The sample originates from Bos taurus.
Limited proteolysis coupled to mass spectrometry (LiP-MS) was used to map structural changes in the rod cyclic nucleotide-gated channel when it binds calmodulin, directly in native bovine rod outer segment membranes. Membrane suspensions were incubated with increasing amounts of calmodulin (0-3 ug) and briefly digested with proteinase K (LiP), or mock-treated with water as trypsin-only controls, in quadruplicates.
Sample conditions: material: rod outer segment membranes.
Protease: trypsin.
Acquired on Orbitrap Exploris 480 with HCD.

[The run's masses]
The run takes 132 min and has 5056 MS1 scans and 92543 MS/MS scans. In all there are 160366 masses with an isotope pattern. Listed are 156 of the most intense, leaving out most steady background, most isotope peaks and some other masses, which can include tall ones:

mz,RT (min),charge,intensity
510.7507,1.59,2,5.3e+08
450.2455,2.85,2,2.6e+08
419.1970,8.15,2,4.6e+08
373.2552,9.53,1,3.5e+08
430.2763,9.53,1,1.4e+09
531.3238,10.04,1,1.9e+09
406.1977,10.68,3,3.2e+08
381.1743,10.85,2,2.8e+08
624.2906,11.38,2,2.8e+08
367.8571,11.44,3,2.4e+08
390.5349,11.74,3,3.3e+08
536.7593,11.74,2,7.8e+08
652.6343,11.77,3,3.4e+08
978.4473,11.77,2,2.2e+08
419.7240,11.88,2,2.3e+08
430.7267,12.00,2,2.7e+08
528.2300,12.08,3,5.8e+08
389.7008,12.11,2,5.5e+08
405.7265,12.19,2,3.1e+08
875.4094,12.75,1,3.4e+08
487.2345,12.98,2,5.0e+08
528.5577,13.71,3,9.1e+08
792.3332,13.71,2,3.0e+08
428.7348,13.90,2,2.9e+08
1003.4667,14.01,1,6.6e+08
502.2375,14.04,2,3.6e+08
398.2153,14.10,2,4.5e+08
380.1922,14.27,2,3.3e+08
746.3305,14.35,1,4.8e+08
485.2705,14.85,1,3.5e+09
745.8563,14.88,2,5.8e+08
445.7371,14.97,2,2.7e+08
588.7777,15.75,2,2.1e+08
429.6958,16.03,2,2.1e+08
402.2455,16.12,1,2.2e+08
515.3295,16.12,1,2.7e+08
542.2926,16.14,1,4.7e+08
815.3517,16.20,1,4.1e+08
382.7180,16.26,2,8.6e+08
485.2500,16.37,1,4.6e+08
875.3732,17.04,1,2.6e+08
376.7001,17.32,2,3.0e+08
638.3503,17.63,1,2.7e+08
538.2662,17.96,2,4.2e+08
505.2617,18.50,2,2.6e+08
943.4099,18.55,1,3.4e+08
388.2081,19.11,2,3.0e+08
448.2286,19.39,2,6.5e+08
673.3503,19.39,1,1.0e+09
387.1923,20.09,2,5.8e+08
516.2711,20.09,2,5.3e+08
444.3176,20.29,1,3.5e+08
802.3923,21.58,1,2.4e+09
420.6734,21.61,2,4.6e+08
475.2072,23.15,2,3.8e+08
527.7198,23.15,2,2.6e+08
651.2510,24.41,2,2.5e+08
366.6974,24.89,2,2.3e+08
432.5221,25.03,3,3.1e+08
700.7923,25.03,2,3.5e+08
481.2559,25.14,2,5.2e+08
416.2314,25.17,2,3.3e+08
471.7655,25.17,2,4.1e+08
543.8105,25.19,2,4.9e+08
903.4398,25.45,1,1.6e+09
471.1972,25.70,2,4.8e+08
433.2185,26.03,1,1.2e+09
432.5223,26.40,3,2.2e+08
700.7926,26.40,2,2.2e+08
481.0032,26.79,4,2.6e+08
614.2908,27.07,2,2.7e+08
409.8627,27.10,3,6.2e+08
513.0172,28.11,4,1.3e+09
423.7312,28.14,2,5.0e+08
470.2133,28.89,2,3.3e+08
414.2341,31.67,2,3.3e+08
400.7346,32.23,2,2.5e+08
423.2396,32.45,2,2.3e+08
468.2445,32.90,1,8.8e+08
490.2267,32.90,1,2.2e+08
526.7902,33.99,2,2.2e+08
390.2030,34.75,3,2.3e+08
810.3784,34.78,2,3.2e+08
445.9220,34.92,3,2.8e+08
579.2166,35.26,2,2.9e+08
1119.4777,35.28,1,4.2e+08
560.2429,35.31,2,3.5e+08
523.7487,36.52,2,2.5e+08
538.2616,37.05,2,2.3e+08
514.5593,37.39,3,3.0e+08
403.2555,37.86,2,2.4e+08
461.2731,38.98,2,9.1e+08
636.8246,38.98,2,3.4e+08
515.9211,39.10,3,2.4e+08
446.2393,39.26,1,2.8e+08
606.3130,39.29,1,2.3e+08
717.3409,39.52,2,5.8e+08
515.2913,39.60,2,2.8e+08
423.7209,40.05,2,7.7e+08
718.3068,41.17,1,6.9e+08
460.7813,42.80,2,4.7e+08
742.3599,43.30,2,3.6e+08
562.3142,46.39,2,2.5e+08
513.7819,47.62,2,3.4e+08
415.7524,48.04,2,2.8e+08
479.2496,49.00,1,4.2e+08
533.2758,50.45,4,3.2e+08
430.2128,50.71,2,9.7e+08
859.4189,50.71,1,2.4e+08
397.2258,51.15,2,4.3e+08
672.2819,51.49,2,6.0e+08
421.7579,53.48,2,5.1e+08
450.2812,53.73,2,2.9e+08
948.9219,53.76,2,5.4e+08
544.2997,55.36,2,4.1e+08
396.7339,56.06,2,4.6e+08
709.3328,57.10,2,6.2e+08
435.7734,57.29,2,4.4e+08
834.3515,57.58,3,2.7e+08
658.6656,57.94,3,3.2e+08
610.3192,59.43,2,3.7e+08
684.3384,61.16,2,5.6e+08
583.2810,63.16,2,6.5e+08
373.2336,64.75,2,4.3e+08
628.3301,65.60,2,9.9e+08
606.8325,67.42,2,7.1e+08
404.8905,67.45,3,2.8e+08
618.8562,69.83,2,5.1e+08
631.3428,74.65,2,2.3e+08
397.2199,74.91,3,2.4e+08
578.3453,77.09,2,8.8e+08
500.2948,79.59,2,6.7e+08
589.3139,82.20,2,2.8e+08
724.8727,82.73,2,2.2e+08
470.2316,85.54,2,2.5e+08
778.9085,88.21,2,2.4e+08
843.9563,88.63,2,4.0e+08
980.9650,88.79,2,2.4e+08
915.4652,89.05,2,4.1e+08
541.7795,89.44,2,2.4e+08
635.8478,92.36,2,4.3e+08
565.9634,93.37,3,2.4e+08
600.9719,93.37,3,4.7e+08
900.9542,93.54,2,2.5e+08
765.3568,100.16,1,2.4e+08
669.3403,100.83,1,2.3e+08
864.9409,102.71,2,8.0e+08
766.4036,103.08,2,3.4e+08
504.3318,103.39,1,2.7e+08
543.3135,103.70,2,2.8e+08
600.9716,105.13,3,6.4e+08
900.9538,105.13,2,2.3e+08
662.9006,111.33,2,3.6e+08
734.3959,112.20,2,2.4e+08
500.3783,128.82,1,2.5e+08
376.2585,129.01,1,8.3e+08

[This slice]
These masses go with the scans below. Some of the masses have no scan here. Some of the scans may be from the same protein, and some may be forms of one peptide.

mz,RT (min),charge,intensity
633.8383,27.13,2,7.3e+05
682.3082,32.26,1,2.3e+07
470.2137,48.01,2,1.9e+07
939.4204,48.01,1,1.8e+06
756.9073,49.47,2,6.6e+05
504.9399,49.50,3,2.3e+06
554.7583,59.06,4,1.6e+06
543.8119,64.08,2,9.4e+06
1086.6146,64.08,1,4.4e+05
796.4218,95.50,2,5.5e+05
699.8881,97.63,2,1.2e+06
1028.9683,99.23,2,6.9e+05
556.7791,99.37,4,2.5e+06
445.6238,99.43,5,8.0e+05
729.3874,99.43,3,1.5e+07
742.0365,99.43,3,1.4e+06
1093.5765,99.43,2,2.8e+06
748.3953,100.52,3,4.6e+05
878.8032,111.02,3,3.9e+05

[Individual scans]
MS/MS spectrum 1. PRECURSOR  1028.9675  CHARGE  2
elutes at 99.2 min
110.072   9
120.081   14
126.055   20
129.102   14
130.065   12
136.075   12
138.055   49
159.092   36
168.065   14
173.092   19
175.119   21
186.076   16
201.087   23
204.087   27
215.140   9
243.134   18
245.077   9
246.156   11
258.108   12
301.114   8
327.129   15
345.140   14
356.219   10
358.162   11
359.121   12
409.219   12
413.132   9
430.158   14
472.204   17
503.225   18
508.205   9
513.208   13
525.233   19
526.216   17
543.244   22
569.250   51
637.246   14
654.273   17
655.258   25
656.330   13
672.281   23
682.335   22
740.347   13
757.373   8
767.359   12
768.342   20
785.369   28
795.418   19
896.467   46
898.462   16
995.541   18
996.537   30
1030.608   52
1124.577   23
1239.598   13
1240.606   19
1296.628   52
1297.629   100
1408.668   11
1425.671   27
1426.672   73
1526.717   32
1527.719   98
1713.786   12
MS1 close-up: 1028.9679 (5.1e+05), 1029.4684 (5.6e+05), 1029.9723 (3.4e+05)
Assignments:
175.119: y1
246.156: y2
409.219: y3
569.250: y4
682.335: y5
795.418: y6
896.467: y7
995.541: y8
1124.577: y9
1239.598: y10
1296.628: y11
1425.671: y12
1526.717: y13
201.087: b2
258.108: b3
345.140: b4
327.129: b4-18
513.208: b5-18
173.092: a2
136.075: imm Y
159.092: imm W
1240.606: y10 13C
What it could be:
- AEGSWTEGDEVTLIC(cam)YAR: 99%
Protein: Basal cell adhesion molecule (BCAM, Q9MZ08)

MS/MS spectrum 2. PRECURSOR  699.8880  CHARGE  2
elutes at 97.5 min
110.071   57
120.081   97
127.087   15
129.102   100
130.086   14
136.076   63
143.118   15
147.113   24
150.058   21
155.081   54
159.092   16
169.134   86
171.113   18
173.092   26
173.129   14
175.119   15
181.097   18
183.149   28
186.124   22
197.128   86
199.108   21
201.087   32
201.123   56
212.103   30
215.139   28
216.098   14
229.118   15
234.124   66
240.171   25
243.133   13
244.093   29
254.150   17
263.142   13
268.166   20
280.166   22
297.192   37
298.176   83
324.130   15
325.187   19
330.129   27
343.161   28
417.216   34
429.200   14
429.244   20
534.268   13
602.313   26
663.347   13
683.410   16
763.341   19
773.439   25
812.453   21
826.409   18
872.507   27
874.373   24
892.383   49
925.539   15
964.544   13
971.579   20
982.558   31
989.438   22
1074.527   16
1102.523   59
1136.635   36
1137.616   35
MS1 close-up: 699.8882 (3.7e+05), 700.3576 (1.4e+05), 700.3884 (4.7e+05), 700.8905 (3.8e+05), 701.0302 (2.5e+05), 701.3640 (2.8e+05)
Assignments:
150.058: y1
263.142: y2
417.216: y4
683.410: b7
812.453: b8
925.539: b9
982.558: b10
1136.635: b12
964.544: b10-18
What it could be:
- TGKPLSVELGPGIM: 85%
Protein: V-type proton ATPase catalytic subunit A (ATP6V1A, P31404)

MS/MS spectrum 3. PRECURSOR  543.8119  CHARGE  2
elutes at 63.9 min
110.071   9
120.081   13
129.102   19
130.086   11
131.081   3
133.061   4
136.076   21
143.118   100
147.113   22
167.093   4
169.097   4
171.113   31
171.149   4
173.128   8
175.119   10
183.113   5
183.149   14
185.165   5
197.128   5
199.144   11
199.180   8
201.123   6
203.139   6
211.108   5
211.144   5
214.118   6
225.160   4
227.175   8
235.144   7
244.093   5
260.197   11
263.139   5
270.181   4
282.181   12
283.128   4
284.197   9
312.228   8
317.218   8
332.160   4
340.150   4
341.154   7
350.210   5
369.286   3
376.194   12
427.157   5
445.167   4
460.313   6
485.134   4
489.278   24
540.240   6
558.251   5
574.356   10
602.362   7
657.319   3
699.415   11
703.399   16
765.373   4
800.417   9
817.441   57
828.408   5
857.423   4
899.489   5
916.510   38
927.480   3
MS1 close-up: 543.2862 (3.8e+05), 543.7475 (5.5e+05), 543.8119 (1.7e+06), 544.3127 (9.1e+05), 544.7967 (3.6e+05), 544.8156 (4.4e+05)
Assignments:
147.113: y1
260.197: y2
460.313: y4
574.356: y5
703.399: y6
817.441: y7
916.510: y8
171.113: b2
270.181: b3
129.102: y1-18
130.086: y1-17
800.417: y7-17
899.489: y8-17
143.118: a2
173.128: internal-SL-28
183.113: internal-SL-18
199.180: internal-LI-28
201.123: internal-SL
214.118: internal-VN
227.175: internal-LI
244.093: internal-NE
445.167: internal-NENS
What it could be:
- GIVNENSLIK: 99%
Protein: V-type proton ATPase catalytic subunit A (ATP6V1A, P31404)

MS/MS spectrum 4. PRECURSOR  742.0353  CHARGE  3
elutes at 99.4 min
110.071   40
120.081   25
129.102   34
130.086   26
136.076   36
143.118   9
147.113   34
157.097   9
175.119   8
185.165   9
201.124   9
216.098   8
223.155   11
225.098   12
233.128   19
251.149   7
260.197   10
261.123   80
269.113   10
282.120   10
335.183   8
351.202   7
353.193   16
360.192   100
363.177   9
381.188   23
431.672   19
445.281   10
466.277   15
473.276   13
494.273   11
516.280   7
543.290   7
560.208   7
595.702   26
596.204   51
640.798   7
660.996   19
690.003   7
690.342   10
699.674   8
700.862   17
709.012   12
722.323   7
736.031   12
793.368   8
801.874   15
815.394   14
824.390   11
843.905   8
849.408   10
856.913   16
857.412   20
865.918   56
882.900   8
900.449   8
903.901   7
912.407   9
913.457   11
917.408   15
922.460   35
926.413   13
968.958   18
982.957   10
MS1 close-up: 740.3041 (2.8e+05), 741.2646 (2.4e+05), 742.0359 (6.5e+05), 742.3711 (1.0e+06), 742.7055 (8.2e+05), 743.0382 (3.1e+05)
Assignments:
147.113: y1
260.197: y2
700.862: y12^2
815.394: y15^2
865.918: y16^2
922.460: y17^2
660.996: y18^3
690.003: y19^3
709.012: y20^3
157.097: b2
381.188: b4
494.273: b5
824.390: b9
882.900: b17^2
926.413: b18^2
982.957: b19^2
130.086: y1-17
856.913: y16-18^2
857.412: y16-17^2
913.457: y17-18^2
363.177: b4-18
917.408: b18-18^2
129.102: a2
353.193: a4
466.277: a5
736.031: precursor-18^3
201.124: internal-SL
216.098: internal-TGG
223.155: internal-HI-28
225.098: internal-SH
251.149: internal-HI
282.120: internal-GSH
110.071: imm H
136.076: imm Y
690.342: y19^3 13C
What it could be:
- VGSHITGGDIYGIVNENSLIK, carrying a calcium ion in place of two protons (+37.947 Da) at an undetermined site: 40%
Protein: V-type proton ATPase catalytic subunit A (ATP6V1A, P31404), if the peptide is right

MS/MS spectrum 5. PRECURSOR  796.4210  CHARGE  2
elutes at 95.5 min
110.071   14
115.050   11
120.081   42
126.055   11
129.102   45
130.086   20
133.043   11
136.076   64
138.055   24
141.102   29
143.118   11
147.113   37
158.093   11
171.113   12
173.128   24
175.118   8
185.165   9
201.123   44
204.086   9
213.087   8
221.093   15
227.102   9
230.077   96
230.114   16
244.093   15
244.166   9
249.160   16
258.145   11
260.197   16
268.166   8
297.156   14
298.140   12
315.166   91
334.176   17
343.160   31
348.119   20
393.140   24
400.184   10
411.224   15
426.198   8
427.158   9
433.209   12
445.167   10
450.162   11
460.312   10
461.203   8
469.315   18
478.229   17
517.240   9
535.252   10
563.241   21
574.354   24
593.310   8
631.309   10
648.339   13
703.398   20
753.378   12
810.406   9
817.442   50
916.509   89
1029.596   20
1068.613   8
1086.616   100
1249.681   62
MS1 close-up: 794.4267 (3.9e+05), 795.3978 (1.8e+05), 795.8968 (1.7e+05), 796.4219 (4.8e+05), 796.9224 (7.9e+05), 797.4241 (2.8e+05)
Relative to scan 3, the neutral mass is about 505.22 Da heavier. Recurring here: that scan's y1, y2, y4, y5, y6, y7 and y8.
Assignments:
147.113: y1
260.197: y2
460.312: y4
574.354: y5
703.398: y6
817.442: y7
916.509: y8
1029.596: y9
1086.616: y10
1249.681: y11
115.050: b2
230.077: b3
343.160: b4
563.241: b6
129.102: y1-18
130.086: y1-17
1068.613: y10-18
315.166: a4
535.252: a6
143.118: internal-GI-28
171.113: internal-GI
173.128: internal-SL-28
201.123: internal-SL
221.093: internal-YG
244.093: internal-NE
334.176: internal-IYG
445.167: internal-NENS
136.076: imm Y
What it could be:
- GGDIYGIVNENSLIK: 99%
Protein: V-type proton ATPase catalytic subunit A (ATP6V1A, P31404)

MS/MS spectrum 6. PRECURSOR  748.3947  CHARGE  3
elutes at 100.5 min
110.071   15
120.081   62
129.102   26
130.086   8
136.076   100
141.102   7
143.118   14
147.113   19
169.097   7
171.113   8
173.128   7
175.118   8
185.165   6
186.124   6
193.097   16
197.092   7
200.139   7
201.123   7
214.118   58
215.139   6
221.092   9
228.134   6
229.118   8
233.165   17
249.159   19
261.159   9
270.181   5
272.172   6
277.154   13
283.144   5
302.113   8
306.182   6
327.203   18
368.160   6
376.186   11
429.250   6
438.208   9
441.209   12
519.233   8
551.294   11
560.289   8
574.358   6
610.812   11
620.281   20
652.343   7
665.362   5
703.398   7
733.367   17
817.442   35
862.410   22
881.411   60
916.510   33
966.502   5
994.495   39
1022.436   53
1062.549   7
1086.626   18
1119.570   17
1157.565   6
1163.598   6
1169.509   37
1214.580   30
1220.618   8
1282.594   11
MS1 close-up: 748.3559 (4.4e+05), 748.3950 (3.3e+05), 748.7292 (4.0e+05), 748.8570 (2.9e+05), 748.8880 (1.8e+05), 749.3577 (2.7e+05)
Assignments:
147.113: y1
574.358: y5
703.398: y6
817.442: y7
916.510: y8
214.118: b2
438.208: b4
551.294: b5
652.343: b6
881.411: b9
441.209: b9^2
994.495: b10
1157.565: b11
1214.580: b12
130.086: y1-17
129.102: a1
186.124: a2
966.502: a10
143.118: internal-GI-28
171.113: internal-GI
173.128: internal-SL-28
193.097: internal-YG-28
201.123: internal-SL
215.139: internal-IT
221.092: internal-YG
229.118: internal-DI
249.159: internal-IY-28
270.181: internal-GIV
277.154: internal-IY
327.203: internal-IVN
110.071: imm H
136.076: imm Y
What it could be:
- (cam)-VGSHITGGDIYGIVNENSLIK: 35%
- VGSH(cam)ITGGDIYGIVNENSLIK: 25%
Protein: V-type proton ATPase catalytic subunit A (ATP6V1A, P31404), if the peptide is right

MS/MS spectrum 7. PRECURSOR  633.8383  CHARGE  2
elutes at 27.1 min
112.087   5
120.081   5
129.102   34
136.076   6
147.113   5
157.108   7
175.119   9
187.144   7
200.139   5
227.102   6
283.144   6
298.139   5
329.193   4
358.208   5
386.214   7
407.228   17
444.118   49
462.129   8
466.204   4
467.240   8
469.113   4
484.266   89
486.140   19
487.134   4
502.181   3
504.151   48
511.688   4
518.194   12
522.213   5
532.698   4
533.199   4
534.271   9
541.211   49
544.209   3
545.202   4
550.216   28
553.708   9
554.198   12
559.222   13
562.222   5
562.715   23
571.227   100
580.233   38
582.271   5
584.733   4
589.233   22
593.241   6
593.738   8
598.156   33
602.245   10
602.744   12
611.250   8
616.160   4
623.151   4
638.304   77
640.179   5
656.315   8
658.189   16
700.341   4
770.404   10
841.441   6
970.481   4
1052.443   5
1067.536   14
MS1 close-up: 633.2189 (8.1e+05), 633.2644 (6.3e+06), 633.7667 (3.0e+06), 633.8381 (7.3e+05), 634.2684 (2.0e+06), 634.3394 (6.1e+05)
Assignments:
147.113: y1
358.208: y3
770.404: y7
841.441: y8
970.481: y9
1067.536: y10
534.271: y10^2
200.139: b2
129.102: y1-18
What it could be:
- AKPEAPEVSPNK: 80%
Protein: Basal cell adhesion molecule (BCAM, Q9MZ08), if the peptide is right

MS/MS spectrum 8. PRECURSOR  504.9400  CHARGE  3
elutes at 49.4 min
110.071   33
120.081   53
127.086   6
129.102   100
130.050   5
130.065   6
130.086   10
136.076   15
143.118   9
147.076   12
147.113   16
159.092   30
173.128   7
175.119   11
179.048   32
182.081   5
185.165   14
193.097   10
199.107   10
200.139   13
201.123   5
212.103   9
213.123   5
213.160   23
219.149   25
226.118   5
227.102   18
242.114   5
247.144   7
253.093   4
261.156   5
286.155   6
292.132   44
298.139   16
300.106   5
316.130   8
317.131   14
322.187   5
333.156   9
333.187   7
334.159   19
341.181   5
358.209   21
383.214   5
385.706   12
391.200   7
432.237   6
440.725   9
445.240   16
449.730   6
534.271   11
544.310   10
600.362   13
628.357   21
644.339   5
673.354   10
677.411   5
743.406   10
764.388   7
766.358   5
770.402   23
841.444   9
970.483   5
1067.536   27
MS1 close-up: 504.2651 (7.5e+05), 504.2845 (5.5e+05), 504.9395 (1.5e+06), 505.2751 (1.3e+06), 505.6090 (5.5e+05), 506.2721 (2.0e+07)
Assignments:
147.113: y1
261.156: y2
358.209: y3
445.240: y4
544.310: y5
673.354: y6
770.402: y7
385.706: y7^2
841.444: y8
970.483: y9
1067.536: y10
534.271: y10^2
247.144: b2
743.406: b7
129.102: y1-18
130.086: y1-17
341.181: y3-17
219.149: a2
298.139: internal-PEA
120.081: imm F
What it could be:
- VFAKPEAPEVSPNK: 99%
Protein: Basal cell adhesion molecule (BCAM, Q9MZ08)

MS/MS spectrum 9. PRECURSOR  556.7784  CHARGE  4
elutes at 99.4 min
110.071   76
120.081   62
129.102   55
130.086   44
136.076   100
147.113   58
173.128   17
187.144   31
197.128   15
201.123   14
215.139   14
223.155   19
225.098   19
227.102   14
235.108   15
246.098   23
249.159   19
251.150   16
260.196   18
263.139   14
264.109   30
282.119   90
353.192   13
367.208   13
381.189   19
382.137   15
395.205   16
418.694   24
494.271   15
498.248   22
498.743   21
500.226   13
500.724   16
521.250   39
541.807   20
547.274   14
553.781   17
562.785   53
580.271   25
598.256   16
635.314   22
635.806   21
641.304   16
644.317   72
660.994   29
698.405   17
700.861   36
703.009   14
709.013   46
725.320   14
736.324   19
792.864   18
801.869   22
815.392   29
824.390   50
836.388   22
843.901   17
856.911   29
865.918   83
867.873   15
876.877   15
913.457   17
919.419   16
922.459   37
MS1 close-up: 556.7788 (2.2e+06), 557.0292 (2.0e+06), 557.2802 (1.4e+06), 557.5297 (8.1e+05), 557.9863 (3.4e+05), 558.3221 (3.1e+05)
Assignments:
147.113: y1
260.196: y2
187.144: y3^2
562.785: y10^2
644.317: y11^2
700.861: y12^2
815.392: y15^2
865.918: y16^2
922.459: y17^2
660.994: y18^3
709.013: y20^3
381.189: b4
494.271: b5
824.390: b9
130.086: y1-17
553.781: y10-18^2
635.314: y11-18^2
635.806: y11-17^2
856.911: y16-18^2
913.457: y17-18^2
129.102: a2
353.192: a4
173.128: internal-SL-28
197.128: internal-IT-18
201.123: internal-SL
215.139: internal-IT
223.155: internal-HI-28
225.098: internal-SH
251.150: internal-HI
264.109: internal-GSH-18
282.119: internal-GSH
395.205: internal-GSHI
110.071: imm H
136.076: imm Y
What it could be:
- VGSHITGGDIYGIVNENSLIK + a calcium ion in place of two protons (+37.947 Da) (site open): 90%
Protein: V-type proton ATPase catalytic subunit A (ATP6V1A, P31404)

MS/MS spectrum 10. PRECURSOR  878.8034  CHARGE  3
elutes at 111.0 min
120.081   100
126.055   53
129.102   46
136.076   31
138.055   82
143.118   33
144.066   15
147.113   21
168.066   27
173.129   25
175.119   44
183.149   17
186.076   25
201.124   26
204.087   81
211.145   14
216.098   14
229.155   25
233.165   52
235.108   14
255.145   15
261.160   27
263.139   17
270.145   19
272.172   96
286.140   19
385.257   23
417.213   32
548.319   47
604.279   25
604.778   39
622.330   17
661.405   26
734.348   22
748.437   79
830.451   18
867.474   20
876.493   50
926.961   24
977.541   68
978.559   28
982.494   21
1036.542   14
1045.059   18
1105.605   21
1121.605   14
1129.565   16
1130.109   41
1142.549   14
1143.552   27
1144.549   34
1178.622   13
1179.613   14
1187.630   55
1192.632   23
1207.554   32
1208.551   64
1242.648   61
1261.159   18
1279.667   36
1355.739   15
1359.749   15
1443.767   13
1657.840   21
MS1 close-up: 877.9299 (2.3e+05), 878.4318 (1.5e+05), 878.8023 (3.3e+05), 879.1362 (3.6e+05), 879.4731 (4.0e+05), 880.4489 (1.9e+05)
Assignments:
175.119: y1
272.172: y2
385.257: y3
548.319: y4
661.405: y5
748.437: y6
876.493: y7
977.541: y8
1105.605: y9
1192.632: y10
1279.667: y11
1045.059: y18^2
1130.109: y20^2
1187.630: y21^2
1261.159: y22^2
261.160: b2
830.451: b7
1242.648: b11
1355.739: b12
255.145: y2-17
1036.542: y18-17^2
1121.605: y20-17^2
1178.622: y21-18^2
233.165: a2
173.129: internal-LS-28
183.149: internal-PL-28
201.124: internal-LS
211.145: internal-PL
216.098: internal-SQ
286.140: internal-DGI
120.081: imm F
136.076: imm Y
What it could be:
- IFDGIQRPLSDISSQTQSIYIPR: 99%
Protein: V-type proton ATPase catalytic subunit A (ATP6V1A, P31404)

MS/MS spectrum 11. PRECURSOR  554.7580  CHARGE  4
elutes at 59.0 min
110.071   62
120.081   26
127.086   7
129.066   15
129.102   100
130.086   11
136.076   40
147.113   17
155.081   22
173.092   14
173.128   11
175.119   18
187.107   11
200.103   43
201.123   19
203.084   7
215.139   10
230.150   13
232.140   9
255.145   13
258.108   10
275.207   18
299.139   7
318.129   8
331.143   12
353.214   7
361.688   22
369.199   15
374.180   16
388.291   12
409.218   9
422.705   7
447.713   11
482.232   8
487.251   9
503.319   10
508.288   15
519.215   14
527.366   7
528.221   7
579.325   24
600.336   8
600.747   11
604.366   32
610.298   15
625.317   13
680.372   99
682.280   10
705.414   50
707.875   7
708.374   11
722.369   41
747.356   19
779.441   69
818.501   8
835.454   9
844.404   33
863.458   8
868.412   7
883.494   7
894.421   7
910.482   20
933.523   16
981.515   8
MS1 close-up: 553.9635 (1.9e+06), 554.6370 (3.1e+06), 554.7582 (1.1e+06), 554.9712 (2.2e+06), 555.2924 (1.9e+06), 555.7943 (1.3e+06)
Assignments:
175.119: y1
232.140: y2
369.199: y3
625.317: y6
722.369: y7
361.688: y7^2
835.454: y8
528.221: b9^2
519.215: b9-18^2
600.747: b10-18^2
682.280: b11-18^2
173.092: a2
110.071: imm H
120.081: imm F
136.076: imm Y
What it could be:
- EASFHC(cam)SVHYYLPAGQHGR: 90%
Protein: Basal cell adhesion molecule (BCAM, Q9MZ08)
Probable co-eluting peptide: GAAMVTAVAYR [z=2] - b2 129.066, b3 200.103, b4 331.143, y3 409.218, y4 508.288, y5 579.325, y6 680.372, y7 779.441, y8 910.482, y9 981.515

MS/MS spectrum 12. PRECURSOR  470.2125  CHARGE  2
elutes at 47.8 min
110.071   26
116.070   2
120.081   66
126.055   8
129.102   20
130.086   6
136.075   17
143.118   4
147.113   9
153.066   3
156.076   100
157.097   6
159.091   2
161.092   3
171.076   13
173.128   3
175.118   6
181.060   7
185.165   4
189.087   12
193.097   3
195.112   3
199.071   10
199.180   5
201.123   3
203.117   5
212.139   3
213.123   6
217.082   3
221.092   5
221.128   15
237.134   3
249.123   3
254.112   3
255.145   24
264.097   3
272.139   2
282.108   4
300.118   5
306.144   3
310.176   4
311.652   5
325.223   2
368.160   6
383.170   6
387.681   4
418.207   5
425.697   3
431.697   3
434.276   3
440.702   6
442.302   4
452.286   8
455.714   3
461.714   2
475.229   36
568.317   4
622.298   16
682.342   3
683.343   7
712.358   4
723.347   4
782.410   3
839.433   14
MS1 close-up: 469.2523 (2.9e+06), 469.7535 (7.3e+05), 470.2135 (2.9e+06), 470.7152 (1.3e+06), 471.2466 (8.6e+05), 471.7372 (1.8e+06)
Assignments:
156.076: y1
255.145: y2
418.207: y3
475.229: y4
622.298: y5
311.652: y5^2
723.347: y6
217.082: b2
237.134: y2-18
199.071: b2-18
300.118: b3-18
189.087: a2
193.097: internal-GY-28
221.092: internal-GY
221.128: internal-TF-28
249.123: internal-TF
306.144: internal-TFG
368.160: internal-FGY
110.071: imm H
120.081: imm F
136.075: imm Y
What it could be:
- ESTFGYVH: 99%
Protein: V-type proton ATPase catalytic subunit A (ATP6V1A, P31404)

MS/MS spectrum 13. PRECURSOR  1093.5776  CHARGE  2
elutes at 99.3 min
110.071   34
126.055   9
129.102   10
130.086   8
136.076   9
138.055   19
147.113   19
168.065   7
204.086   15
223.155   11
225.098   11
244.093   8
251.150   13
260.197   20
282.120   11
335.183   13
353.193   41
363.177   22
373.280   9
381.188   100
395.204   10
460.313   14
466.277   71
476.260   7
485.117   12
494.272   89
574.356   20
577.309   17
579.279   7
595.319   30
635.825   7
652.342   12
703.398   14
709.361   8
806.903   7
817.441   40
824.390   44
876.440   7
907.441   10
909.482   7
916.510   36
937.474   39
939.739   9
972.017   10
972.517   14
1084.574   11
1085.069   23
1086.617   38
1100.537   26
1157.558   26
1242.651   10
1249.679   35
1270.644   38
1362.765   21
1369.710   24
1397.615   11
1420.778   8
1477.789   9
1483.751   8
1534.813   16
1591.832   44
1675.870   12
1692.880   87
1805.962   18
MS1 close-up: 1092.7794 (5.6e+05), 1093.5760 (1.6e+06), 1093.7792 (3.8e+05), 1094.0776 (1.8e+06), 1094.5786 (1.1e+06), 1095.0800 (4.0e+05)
Relative to scan 9, this peptide measures about 37.94 Da lighter. Recurring here: that scan's b4, b5, b9, y1 and y2.
Assignments:
147.113: y1
260.197: y2
373.280: y3
460.313: y4
574.356: y5
703.398: y6
817.441: y7
916.510: y8
1086.617: y10
1249.679: y11
1362.765: y12
1477.789: y13
1534.813: y14
1591.832: y15
1692.880: y16
1805.962: y17
972.017: y18^2
381.188: b4
494.272: b5
595.319: b6
652.342: b7
709.361: b8
824.390: b9
937.474: b10
1100.537: b11
1157.558: b12
579.279: b12^2
1270.644: b13
635.825: b13^2
1369.710: b14
1483.751: b15
806.903: b16^2
907.441: b18^2
130.086: y1-17
363.177: b4-18
476.260: b5-18
577.309: b6-18
129.102: a2
353.193: a4
466.277: a5
909.482: a10
1242.651: a13
1084.574: precursor-18^2
1085.069: precursor-17^2
223.155: internal-HI-28
225.098: internal-SH
244.093: internal-NE
251.150: internal-HI
282.120: internal-GSH
395.204: internal-GSHI
110.071: imm H
136.076: imm Y
972.517: y18^2 13C
What it could be:
- VGSHITGGDIYGIVNENSLIK: 99%
Protein: V-type proton ATPase catalytic subunit A (ATP6V1A, P31404)

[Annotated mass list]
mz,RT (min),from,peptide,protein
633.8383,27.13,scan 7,AKPEAPEVSPNK (uncertain),"BCAM, if the peptide is right"
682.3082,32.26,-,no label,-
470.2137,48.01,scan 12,ESTFGYVH,ATP6V1A
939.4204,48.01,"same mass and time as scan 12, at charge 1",ESTFGYVH,ATP6V1A
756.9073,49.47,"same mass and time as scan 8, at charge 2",VFAKPEAPEVSPNK,BCAM
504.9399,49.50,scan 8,VFAKPEAPEVSPNK,BCAM
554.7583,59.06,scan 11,EASFHC(cam)SVHYYLPAGQHGR,BCAM
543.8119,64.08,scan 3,GIVNENSLIK,ATP6V1A
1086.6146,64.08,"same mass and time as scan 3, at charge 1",GIVNENSLIK,ATP6V1A
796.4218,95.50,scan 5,GGDIYGIVNENSLIK,ATP6V1A
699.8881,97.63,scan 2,TGKPLSVELGPGIM,ATP6V1A
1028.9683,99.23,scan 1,AEGSWTEGDEVTLIC(cam)YAR,BCAM
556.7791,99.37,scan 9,"VGSHITGGDIYGIVNENSLIK, carrying a calcium ion in place of two protons (+37.947 Da) at an undetermined site",ATP6V1A
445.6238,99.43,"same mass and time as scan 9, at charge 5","VGSHITGGDIYGIVNENSLIK plus a calcium ion in place of two protons (+37.947 Da), site not determined",ATP6V1A
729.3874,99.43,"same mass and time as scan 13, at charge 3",VGSHITGGDIYGIVNENSLIK,ATP6V1A
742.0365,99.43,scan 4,"VGSHITGGDIYGIVNENSLIK and a calcium ion in place of two protons (+37.947 Da), position not fixed by the fragments (only a guess)","ATP6V1A, if the peptide is right"
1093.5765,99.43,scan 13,VGSHITGGDIYGIVNENSLIK,ATP6V1A
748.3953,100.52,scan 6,(cam)-VGSHITGGDIYGIVNENSLIK (only a guess),"ATP6V1A, if the peptide is right"
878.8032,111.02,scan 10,IFDGIQRPLSDISSQTQSIYIPR,ATP6V1A

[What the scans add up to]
- Scans 1, 8 and 11: 3 peptides of Basal cell adhesion molecule (BCAM, Q9MZ08). These scans cover residues 143-156, 232-250 and 459-476 of its 628 residues. Scan 7 may belong here too.
- Scans 2, 3, 5, 9, 10, 12 and 13: 6 peptides of V-type proton ATPase catalytic subunit A (ATP6V1A, P31404). These scans cover residues 15-22, 82-95, 98-120 and 143-163 of its 617 residues. Scans 4 and 6 may belong here too.